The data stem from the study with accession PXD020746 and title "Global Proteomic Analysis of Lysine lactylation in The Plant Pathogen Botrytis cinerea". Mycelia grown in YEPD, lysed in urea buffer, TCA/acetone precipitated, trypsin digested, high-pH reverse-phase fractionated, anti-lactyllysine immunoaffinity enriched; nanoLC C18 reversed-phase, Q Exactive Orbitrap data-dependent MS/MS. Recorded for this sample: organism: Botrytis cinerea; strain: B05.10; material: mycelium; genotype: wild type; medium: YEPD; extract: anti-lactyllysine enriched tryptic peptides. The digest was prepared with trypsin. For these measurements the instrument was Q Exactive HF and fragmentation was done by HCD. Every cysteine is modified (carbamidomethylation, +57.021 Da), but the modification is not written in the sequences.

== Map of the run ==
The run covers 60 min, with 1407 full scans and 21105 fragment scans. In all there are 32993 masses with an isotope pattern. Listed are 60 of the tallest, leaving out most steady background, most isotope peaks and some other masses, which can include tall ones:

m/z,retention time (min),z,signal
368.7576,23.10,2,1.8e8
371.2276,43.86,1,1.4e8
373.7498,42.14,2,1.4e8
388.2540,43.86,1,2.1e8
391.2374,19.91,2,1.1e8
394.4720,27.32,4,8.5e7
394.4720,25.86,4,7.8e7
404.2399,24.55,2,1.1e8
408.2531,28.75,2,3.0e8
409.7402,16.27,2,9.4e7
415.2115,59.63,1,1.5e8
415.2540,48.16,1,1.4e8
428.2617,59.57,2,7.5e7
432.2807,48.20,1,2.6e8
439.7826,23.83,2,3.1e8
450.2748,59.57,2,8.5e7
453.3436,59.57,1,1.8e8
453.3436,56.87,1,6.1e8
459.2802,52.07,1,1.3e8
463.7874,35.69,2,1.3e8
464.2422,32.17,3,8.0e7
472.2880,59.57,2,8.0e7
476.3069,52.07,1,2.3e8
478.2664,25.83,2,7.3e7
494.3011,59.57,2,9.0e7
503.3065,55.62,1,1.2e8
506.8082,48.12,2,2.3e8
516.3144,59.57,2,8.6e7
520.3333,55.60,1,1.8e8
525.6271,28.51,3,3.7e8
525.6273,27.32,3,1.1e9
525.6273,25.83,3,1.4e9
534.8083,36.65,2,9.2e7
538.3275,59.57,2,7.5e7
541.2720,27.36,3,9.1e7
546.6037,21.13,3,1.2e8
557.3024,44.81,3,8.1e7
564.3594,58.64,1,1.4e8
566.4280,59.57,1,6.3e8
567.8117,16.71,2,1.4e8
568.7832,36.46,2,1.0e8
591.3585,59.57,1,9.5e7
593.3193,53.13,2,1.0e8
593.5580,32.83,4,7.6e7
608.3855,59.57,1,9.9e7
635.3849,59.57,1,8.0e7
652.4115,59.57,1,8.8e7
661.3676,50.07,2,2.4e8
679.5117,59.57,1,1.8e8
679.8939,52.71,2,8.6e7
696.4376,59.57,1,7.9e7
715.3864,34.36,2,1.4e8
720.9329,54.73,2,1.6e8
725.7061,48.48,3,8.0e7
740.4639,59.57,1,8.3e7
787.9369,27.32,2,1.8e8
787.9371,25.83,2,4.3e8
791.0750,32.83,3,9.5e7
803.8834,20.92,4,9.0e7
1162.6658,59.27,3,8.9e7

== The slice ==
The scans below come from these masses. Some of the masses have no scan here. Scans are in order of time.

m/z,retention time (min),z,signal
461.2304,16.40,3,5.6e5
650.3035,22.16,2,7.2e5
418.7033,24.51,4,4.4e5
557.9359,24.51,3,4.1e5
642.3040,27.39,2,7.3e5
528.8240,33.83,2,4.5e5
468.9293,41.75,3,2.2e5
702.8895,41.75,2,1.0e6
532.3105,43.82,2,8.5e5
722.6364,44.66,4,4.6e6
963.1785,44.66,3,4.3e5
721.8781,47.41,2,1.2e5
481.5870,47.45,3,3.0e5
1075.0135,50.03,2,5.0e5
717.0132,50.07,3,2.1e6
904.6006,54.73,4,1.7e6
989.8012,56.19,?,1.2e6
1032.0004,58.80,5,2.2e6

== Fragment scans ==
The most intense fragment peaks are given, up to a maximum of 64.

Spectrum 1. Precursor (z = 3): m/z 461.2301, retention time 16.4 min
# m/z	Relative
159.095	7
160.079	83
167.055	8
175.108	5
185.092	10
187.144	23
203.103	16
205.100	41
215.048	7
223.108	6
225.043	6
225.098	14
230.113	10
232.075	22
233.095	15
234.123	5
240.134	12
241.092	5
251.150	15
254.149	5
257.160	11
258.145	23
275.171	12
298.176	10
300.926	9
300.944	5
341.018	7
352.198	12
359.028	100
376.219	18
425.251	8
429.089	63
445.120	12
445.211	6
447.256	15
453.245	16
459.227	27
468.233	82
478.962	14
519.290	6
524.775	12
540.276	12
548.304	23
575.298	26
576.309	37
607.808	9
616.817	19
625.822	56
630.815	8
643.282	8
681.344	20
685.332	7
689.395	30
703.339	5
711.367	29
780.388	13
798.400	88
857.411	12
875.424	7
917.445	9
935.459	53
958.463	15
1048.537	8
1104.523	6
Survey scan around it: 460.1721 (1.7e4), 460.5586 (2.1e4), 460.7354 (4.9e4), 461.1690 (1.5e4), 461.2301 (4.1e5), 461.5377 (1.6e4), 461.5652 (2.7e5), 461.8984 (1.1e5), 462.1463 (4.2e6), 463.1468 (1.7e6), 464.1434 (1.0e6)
Fragment matches: 275.171 y2 +QK, 376.219 y3 +T, 447.256 y4 +A, 548.304 y5 +T, 711.367 y6 +Y, 798.400 y7 +S, 935.459 y8 +H, 468.233 y8^2+, 1048.537 y9 +I, 524.775 y9^2+, 575.298 y10^2+ +T, 625.822 y11^2+ +T, 233.095 b2 +MT, 257.160 y2-H2O, 258.145 y2-NH3, 780.388 y7-H2O, 917.445 y8-H2O, 459.227 y8-H2O^2+, 616.817 y11-H2O^2+, 205.100 a2, 175.108 TT-CO internal, 185.092 TT-H2O internal, 203.103 TT internal, 225.098 HS internal, 230.113 TQ internal, 251.150 IH internal, 352.198 TIH internal, 453.245 TTIH internal
Peptide: MTTIHSYTATQK
Probability: 0.99

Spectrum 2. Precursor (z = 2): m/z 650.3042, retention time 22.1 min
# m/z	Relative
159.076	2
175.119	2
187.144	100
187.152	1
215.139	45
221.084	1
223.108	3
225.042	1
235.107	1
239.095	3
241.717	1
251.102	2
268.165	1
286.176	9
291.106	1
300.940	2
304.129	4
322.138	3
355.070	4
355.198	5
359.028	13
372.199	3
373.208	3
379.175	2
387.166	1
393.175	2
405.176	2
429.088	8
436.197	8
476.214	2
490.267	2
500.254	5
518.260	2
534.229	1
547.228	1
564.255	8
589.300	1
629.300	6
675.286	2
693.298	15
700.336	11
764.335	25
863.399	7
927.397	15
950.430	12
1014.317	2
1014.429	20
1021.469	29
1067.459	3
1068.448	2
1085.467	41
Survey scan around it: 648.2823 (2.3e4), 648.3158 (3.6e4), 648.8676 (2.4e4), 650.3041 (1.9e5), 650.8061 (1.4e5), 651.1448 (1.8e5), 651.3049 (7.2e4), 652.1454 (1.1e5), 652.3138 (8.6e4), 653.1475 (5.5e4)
Fragment matches: 175.119 y1 +R, 379.175 y3 +GM[Oxidation], 436.197 y4 +G, 564.255 y5 +Q, 693.298 y6 +E, 764.335 y7 +A, 927.397 y8 +Y, 1014.429 y9 +S, 1085.467 y10 +A, 215.139 b2 +TI, 286.176 b3 +A, 373.208 b4 +S, 372.199 y4-CH4SO, 500.254 y5-CH4SO, 547.228 y5-NH3, 629.300 y6-CH4SO, 675.286 y6-H2O, 700.336 y7-CH4SO, 863.399 y8-CH4SO, 950.430 y9-CH4SO, 1021.469 y10-CH4SO, 1067.459 y10-H2O, 1068.448 y10-NH3, 534.229 y10-H2O^2+, 268.165 b3-H2O, 355.198 b4-H2O, 518.260 b5-H2O, 589.300 b6-H2O, 187.144 a2, 159.076 AS internal, 223.108 SY-CO internal, 235.107 YA internal, 251.102 SY internal, 304.129 ASY-H2O internal, 322.138 ASY internal, 393.175 ASYA internal
Peptide: TIASYAEQGGM[Oxidation]R
Probability: 0.99

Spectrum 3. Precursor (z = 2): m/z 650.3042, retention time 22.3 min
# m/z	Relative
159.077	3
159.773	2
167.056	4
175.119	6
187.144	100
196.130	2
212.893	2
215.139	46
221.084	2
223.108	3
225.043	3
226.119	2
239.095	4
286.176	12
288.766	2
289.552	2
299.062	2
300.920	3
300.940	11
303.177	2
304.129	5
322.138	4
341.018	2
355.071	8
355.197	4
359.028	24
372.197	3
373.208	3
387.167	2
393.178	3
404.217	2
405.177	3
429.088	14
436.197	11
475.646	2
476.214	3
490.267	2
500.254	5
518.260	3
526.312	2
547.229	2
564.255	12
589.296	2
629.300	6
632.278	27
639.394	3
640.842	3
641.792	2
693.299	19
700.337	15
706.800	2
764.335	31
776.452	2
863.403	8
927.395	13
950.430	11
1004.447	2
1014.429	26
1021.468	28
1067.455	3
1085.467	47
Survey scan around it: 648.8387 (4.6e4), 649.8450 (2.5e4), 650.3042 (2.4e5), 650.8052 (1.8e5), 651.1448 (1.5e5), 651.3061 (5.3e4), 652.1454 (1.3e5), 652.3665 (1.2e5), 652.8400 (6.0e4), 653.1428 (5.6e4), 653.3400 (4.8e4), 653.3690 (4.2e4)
Same precursor as scan 2 and at about the same time. Recurring here: scan 2's y1, y4, y5, y6, y7, y8, y9 and y10.
Fragment matches: 175.119 y1 +R, 436.197 y4 +GGM[Oxidation], 564.255 y5 +Q, 693.299 y6 +E, 764.335 y7 +A, 927.395 y8 +Y, 1014.429 y9 +S, 1085.467 y10 +A, 215.139 b2 +TI, 286.176 b3 +A, 373.208 b4 +S, 372.197 y4-CH4SO, 500.254 y5-CH4SO, 547.229 y5-NH3, 629.300 y6-CH4SO, 700.337 y7-CH4SO, 863.403 y8-CH4SO, 950.430 y9-CH4SO, 1021.468 y10-CH4SO, 1067.455 y10-H2O, 355.197 b4-H2O, 518.260 b5-H2O, 589.296 b6-H2O, 187.144 a2, 641.792 precursor-NH3^2+, 159.077 AS internal, 304.129 ASY-H2O internal, 322.138 ASY internal, 393.178 ASYA internal
Peptide: TIASYAEQGGM[Oxidation]R
Probability: 0.99

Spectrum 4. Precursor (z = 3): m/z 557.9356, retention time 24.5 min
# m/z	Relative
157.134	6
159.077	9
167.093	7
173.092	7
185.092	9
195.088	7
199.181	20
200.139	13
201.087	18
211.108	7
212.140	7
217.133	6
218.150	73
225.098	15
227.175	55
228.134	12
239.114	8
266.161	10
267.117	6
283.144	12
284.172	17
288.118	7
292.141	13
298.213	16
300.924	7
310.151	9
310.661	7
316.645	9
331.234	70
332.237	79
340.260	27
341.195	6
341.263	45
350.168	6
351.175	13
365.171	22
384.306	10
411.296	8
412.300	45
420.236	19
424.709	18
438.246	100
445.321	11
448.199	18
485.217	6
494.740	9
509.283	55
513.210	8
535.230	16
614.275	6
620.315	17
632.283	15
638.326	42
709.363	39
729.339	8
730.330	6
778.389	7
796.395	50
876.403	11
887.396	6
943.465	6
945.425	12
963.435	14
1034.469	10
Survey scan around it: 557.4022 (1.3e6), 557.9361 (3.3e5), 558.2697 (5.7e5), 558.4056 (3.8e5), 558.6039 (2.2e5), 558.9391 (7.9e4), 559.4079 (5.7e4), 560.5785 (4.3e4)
Fragment matches: 284.172 y2 +HK, 341.195 y3 +G, 438.246 y4 +P, 509.283 y5 +A, 638.326 y6 +E, 709.363 y7 +A, 796.395 y8 +S, 943.465 y9 +F, 448.199 b3 +FYH, 535.230 b4 +S, 632.283 b5 +P, 316.645 b5^2+, 729.339 b6 +P, 365.171 b6^2+, 876.403 b7 +F, 963.435 b8 +S, 1034.469 b9 +A, 266.161 y2-H2O, 420.236 y4-H2O, 620.315 y6-H2O, 310.661 y6-H2O^2+, 778.389 y8-H2O, 614.275 b5-H2O, 945.425 b8-H2O, 283.144 a2, 159.077 SA internal, 167.093 GH-CO internal, 173.092 AE-CO internal, 185.092 SP internal, 195.088 GH internal, 201.087 AE internal, 225.098 HS internal, 288.118 SAE internal, 292.141 PGH internal, 485.217 YHSP internal
Peptide: FYHSPPFSAEAPGHK
Probability: 0.99

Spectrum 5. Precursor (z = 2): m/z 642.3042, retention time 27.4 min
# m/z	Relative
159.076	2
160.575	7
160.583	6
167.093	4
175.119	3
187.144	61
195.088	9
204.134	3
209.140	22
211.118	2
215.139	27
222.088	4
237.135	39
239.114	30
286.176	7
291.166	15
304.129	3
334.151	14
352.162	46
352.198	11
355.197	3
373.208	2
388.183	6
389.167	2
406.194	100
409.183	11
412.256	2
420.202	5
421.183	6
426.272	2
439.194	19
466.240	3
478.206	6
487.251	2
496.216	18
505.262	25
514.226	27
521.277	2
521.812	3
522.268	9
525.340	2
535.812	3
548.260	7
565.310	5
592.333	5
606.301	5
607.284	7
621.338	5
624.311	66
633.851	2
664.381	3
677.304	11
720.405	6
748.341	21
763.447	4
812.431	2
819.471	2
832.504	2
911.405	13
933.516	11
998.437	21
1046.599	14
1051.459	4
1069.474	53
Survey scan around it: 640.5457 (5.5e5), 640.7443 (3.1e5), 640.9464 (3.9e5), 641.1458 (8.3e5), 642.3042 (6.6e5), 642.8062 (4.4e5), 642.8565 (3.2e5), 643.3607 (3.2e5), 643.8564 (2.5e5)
Against scan 2, the neutral mass is about 16.00 Da lighter. Recurring here: that scan's b2, b3, b4 and y1. Moved by the same mass: scan 2's y4 to 420.202, y5 to 548.260, y6 to 677.304, y7 to 748.341, y8 to 911.405.
Fragment matches: 175.119 y1 +R, 420.202 y4 +GGM, 548.260 y5 +Q, 677.304 y6 +E, 748.341 y7 +A, 911.405 y8 +Y, 998.437 y9 +S, 1069.474 y10 +A, 215.139 b2 +TI, 286.176 b3 +A, 373.208 b4 +S, 1051.459 y10-H2O, 355.197 b4-H2O, 187.144 a2
Peptide: TIASYAEQGGMR
Probability: 0.99

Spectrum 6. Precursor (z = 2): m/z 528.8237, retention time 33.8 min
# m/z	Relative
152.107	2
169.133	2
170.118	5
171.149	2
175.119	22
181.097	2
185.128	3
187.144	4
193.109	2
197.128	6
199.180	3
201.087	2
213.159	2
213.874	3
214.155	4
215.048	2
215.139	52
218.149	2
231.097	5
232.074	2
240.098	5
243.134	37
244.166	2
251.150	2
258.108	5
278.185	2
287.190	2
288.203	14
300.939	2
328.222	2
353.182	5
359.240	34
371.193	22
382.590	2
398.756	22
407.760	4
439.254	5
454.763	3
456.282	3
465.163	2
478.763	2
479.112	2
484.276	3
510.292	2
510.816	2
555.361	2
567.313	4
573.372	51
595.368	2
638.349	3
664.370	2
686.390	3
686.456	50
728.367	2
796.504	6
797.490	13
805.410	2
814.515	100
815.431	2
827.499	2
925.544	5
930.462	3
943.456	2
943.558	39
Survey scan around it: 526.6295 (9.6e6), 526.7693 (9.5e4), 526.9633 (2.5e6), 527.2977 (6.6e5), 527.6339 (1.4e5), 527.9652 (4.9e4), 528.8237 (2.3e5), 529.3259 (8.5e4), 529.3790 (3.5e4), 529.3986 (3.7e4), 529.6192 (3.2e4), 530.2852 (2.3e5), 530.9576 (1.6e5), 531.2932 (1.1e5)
Fragment matches: 175.119 y1 +R, 288.203 y2 +L, 359.240 y3 +A, 573.372 y4 +K[hydroxyisobutyryl], 287.190 y4^2+, 686.456 y5 +I, 814.515 y6 +Q, 407.760 y6^2+, 943.558 y7 +E, 243.134 b2 +IE, 371.193 b3 +Q, 484.276 b4 +I, 555.361 y4-H2O, 797.490 y6-NH3, 925.544 y7-H2O, 353.182 b3-H2O, 215.139 a2, 456.282 a4, 185.128 AL internal, 240.098 EQ-H2O internal, 258.108 EQ internal, 328.222 IK[hydroxyisobutyryl] internal
Peptide: IEQIK[hydroxyisobutyryl]ALR
Probability: 0.90

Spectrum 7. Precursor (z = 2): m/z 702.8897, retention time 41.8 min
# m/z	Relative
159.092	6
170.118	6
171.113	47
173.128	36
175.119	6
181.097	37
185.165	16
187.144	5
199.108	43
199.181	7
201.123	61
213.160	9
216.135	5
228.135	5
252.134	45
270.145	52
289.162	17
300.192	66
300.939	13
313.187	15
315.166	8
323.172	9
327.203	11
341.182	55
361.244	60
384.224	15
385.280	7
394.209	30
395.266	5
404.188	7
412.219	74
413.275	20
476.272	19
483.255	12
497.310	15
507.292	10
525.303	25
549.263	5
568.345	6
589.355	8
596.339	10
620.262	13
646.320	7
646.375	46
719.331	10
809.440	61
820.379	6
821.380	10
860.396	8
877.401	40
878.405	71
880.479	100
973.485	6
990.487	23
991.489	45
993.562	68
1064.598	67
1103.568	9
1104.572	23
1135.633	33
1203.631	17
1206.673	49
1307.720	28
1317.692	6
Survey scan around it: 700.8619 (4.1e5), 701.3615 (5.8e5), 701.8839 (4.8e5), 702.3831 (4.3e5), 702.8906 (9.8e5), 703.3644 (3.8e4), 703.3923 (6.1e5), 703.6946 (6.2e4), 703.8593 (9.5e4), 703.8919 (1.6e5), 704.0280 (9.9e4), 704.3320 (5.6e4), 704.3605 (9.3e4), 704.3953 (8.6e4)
Fragment matches: 361.244 y2 +K[hydroxyisobutyryl]K, 476.272 y3 +D, 589.355 y4 +L, 646.375 y5 +G, 809.440 y6 +Y, 880.479 y7 +A, 993.562 y8 +I, 1064.598 y9 +A, 1135.633 y10 +A, 1206.673 y11 +A, 1307.720 y12 +T, 199.108 b2 +PT, 270.145 b3 +A, 341.182 b4 +A, 412.219 b5 +A, 525.303 b6 +I, 596.339 b7 +A, 181.097 b2-H2O, 252.134 b3-H2O, 323.172 b4-H2O, 394.209 b5-H2O, 507.292 b6-H2O, 171.113 a2, 313.187 a4, 384.224 a5, 497.310 a6, 568.345 a7, 315.166 TAAA internal, 327.203 AAAI internal
Peptide: PTAAAIAYGLDK[hydroxyisobutyryl]K
Probability: 0.85

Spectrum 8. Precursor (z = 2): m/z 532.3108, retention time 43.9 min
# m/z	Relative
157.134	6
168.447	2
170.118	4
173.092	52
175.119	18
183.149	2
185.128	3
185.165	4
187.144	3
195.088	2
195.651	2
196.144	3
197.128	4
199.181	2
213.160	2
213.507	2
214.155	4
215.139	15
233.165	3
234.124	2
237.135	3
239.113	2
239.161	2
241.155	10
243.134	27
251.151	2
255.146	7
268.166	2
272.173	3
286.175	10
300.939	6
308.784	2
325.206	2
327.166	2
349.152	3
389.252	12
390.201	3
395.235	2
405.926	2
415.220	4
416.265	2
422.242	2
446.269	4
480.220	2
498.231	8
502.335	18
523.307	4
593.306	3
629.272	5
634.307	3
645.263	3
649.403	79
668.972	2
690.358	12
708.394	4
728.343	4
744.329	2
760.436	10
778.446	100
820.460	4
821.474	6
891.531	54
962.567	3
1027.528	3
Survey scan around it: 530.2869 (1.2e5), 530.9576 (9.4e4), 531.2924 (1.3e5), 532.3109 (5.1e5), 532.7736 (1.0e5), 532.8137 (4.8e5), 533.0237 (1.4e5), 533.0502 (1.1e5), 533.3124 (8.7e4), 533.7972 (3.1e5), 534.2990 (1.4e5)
Fragment matches: 175.119 y1 +R, 389.252 y2 +K[hydroxyisobutyryl], 502.335 y3 +L, 649.403 y4 +F, 325.206 y4^2+, 778.446 y5 +E, 891.531 y6 +I, 446.269 y6^2+, 962.567 y7 +A, 173.092 b2 +TA, 286.175 b3 +I, 415.220 b4 +E, 760.436 y5-H2O, 268.166 b3-H2O, 523.307 precursor-H2O^2+, 157.134 AI-CO internal, 185.128 AI internal, 215.139 IE-CO internal, 243.134 IE internal, 390.201 IEF internal
Peptide: TAIEFLK[hydroxyisobutyryl]R
Probability: 0.90

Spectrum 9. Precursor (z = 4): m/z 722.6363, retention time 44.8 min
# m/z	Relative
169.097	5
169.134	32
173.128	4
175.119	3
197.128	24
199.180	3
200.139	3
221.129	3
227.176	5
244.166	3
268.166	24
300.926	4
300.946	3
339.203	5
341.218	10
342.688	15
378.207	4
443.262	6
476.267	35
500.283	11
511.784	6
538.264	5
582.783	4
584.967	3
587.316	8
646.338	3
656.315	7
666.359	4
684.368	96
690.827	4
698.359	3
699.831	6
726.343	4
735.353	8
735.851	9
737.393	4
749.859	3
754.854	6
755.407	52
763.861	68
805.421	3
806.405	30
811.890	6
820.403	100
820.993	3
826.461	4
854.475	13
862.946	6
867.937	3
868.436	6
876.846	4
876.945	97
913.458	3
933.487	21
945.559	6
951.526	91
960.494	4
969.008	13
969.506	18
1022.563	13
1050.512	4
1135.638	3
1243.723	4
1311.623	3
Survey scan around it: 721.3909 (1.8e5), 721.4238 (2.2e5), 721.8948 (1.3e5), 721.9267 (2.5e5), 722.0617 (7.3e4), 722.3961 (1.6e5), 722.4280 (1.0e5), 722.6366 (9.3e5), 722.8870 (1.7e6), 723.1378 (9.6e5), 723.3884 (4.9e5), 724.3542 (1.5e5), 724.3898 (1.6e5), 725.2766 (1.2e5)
Fragment matches: 443.262 y4, 500.283 y5 +G, 587.316 y6 +S, 684.368 y7 +P, 342.688 y7^2+, 755.407 y8 +A, 378.207 y8^2+, 854.475 y9 +V, 951.526 y10 +P, 476.267 y10^2+, 1022.563 y11 +A, 511.784 y11^2+, 1135.638 y12 +I, 698.359 b6, 913.458 b8 +SQ, 1050.512 b9 +H, 582.783 b10^2+ +N, 1311.623 b11 +F, 656.315 b11^2+, 699.831 b12^2+ +S, 735.353 b13^2+ +A, 763.861 b14^2+ +G, 820.403 b15^2+ +I, 876.945 b16^2+ +L, 584.967 b16^3+, 933.487 b17^2+ +I, 969.008 b18^2+ +A, 646.338 b18^3+, 666.359 y7-H2O, 737.393 y8-H2O, 690.827 b12-H2O^2+, 726.343 b13-H2O^2+, 754.854 b14-H2O^2+, 811.890 b15-NH3^2+, 867.937 b16-H2O^2+, 868.436 b16-NH3^2+, 960.494 b18-NH3^2+, 221.129 a2, 169.097 AP internal, 169.134 PV-CO internal, 197.128 PV internal, 199.180 IL-CO internal, 227.176 IL internal, 268.166 APV internal, 339.203 APVA internal, 538.264 PSGPAQ internal, 735.851 b13^2+ isotope, 969.506 b18^2+ isotope
Peptide: TFAQHLSQHNFSAGILIAPVAPSGPAQK
Probability: 0.99

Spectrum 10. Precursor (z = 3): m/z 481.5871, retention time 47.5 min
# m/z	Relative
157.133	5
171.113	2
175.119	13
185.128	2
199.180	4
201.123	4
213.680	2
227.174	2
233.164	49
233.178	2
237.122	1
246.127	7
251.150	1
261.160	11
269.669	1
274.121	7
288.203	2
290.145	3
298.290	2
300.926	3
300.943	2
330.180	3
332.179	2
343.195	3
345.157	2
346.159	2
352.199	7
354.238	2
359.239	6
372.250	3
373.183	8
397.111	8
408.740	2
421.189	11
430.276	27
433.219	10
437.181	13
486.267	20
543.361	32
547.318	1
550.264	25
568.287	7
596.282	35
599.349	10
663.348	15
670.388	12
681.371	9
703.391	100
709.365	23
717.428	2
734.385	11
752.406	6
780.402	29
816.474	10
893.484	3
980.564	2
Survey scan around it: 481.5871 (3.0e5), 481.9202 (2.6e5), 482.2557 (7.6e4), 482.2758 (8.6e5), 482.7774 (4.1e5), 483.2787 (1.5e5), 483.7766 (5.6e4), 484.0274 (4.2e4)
Fragment matches: 175.119 y1 +R, 290.145 y2 +D, 437.181 y3 +M[Oxidation], 550.264 y4 +L, 663.348 y5 +I, 332.179 y5^2+, 734.385 y6 +A, 433.219 b3 +REF, 596.282 b4 +Y, 709.365 b5 +L, 780.402 b6 +A, 893.484 b7 +I, 373.183 y3-CH4SO, 486.267 y4-CH4SO, 599.349 y5-CH4SO, 670.388 y6-CH4SO, 568.287 a4, 681.371 a5, 752.406 a6
Peptide: REFYLAILM[Oxidation]DR
Probability: 0.99

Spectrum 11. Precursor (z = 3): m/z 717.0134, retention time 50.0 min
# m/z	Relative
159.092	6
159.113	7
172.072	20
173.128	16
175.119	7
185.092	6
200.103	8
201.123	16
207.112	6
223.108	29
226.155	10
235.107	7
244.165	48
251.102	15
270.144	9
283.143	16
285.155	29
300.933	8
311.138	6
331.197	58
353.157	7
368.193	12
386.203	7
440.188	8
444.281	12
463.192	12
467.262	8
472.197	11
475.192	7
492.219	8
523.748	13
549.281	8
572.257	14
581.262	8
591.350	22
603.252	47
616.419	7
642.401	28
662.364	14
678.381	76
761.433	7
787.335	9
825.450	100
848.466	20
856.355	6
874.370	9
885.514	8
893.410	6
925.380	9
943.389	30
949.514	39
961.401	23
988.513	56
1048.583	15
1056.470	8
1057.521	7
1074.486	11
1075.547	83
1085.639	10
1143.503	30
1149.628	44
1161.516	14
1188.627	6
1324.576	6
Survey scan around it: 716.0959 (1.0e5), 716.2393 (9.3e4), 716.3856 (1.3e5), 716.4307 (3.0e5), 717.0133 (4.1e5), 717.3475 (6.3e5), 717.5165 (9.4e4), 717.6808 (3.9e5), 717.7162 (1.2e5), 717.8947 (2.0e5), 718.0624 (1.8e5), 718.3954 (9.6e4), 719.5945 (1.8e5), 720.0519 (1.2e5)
Fragment matches: 244.165 y2 +PK, 331.197 y3 +S, 444.281 y4 +L, 591.350 y5 +F, 678.381 y6 +S, 825.450 y7 +F, 988.513 y8 +Y, 1075.547 y9 +S, 1188.627 y10 +L, 251.102 b2 +YS, 475.192 b4 +SH, 603.252 b5 +Q, 787.335 b7 +PS, 874.370 b8 +S, 961.401 b9 +S, 1074.486 b10 +L, 1161.516 b11 +S, 581.262 b11^2+, 1324.576 b12 +Y, 226.155 y2-H2O, 856.355 b8-H2O, 943.389 b9-H2O, 472.197 b9-H2O^2+, 1056.470 b10-H2O, 1143.503 b11-H2O, 572.257 b11-H2O^2+, 223.108 a2, 173.128 SL-CO internal, 185.092 PS internal, 201.123 SL internal, 207.112 FS-CO internal, 235.107 FS internal, 283.143 YF-CO internal, 311.138 YF internal, 353.157 SHQ internal, 440.188 SSHQ internal
Peptide: YSSHQPSSSLSYFSFLSPK
Probability: 0.99
Likely co-fragmented peptide: NGITVTSVLQM[Oxidation]VR, charge 2, m/z 717.39; its peaks: 172.072 b2, 175.119 y1, 285.155 b3, 386.203 b4, 549.281 y4, 662.364 y5, 761.433 y6, 848.466 y7, 949.514 y8, 1048.583 y9, 1149.628 y10

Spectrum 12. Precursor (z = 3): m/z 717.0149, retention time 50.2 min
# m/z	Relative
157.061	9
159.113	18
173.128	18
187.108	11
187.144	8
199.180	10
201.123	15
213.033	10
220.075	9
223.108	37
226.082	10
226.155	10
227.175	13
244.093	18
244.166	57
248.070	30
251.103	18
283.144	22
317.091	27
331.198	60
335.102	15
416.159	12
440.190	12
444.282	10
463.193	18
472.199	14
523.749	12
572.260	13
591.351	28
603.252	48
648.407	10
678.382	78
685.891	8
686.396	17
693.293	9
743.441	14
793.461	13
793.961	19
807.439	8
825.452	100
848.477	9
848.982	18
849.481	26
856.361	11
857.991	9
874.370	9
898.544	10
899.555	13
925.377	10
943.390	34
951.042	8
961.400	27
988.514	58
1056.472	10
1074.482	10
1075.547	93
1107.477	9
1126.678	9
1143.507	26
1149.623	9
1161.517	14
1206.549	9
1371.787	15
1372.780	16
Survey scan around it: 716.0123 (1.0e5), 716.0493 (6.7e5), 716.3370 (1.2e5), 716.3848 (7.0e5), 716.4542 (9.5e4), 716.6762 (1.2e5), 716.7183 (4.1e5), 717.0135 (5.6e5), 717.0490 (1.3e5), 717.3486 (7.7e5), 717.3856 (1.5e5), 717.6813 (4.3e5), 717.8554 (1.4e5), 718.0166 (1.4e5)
The same precursor as scan 11 and at about the same time. Recurring here: that scan's y2, y3, y4, y5, y6, y7, y8 and y9.
Fragment matches: 244.166 y2 +PK, 331.198 y3 +S, 444.282 y4 +L, 591.351 y5 +F, 678.382 y6 +S, 825.452 y7 +F, 988.514 y8 +Y, 1075.547 y9 +S, 251.103 b2 +YS, 603.252 b5 +SHQ, 874.370 b8 +PSS, 961.400 b9 +S, 1074.482 b10 +L, 1161.517 b11 +S, 226.155 y2-H2O, 807.439 y7-H2O, 856.361 b8-H2O, 943.390 b9-H2O, 472.199 b9-H2O^2+, 1056.472 b10-H2O, 1143.507 b11-H2O, 572.260 b11-H2O^2+, 223.108 a2, 173.128 SL-CO internal, 201.123 SL internal, 440.190 SSHQ internal
Peptide: YSSHQPSSSLSYFSFLSPK
Probability: 0.99

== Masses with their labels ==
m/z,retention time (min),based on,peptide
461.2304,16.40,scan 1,MTTIHSYTATQK
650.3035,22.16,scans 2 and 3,TIASYAEQGGM[Oxidation]R
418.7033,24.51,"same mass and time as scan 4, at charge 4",FYHSPPFSAEAPGHK
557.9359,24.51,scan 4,FYHSPPFSAEAPGHK
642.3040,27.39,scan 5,TIASYAEQGGMR
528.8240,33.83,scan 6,IEQIK[hydroxyisobutyryl]ALR
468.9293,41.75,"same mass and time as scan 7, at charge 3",PTAAAIAYGLDK[hydroxyisobutyryl]K
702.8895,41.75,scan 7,PTAAAIAYGLDK[hydroxyisobutyryl]K
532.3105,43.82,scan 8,TAIEFLK[hydroxyisobutyryl]R
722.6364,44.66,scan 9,TFAQHLSQHNFSAGILIAPVAPSGPAQK
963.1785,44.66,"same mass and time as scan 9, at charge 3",TFAQHLSQHNFSAGILIAPVAPSGPAQK
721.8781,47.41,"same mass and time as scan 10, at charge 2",REFYLAILM[Oxidation]DR
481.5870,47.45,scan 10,REFYLAILM[Oxidation]DR
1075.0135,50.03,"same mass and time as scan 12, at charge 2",YSSHQPSSSLSYFSFLSPK
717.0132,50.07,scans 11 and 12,YSSHQPSSSLSYFSFLSPK
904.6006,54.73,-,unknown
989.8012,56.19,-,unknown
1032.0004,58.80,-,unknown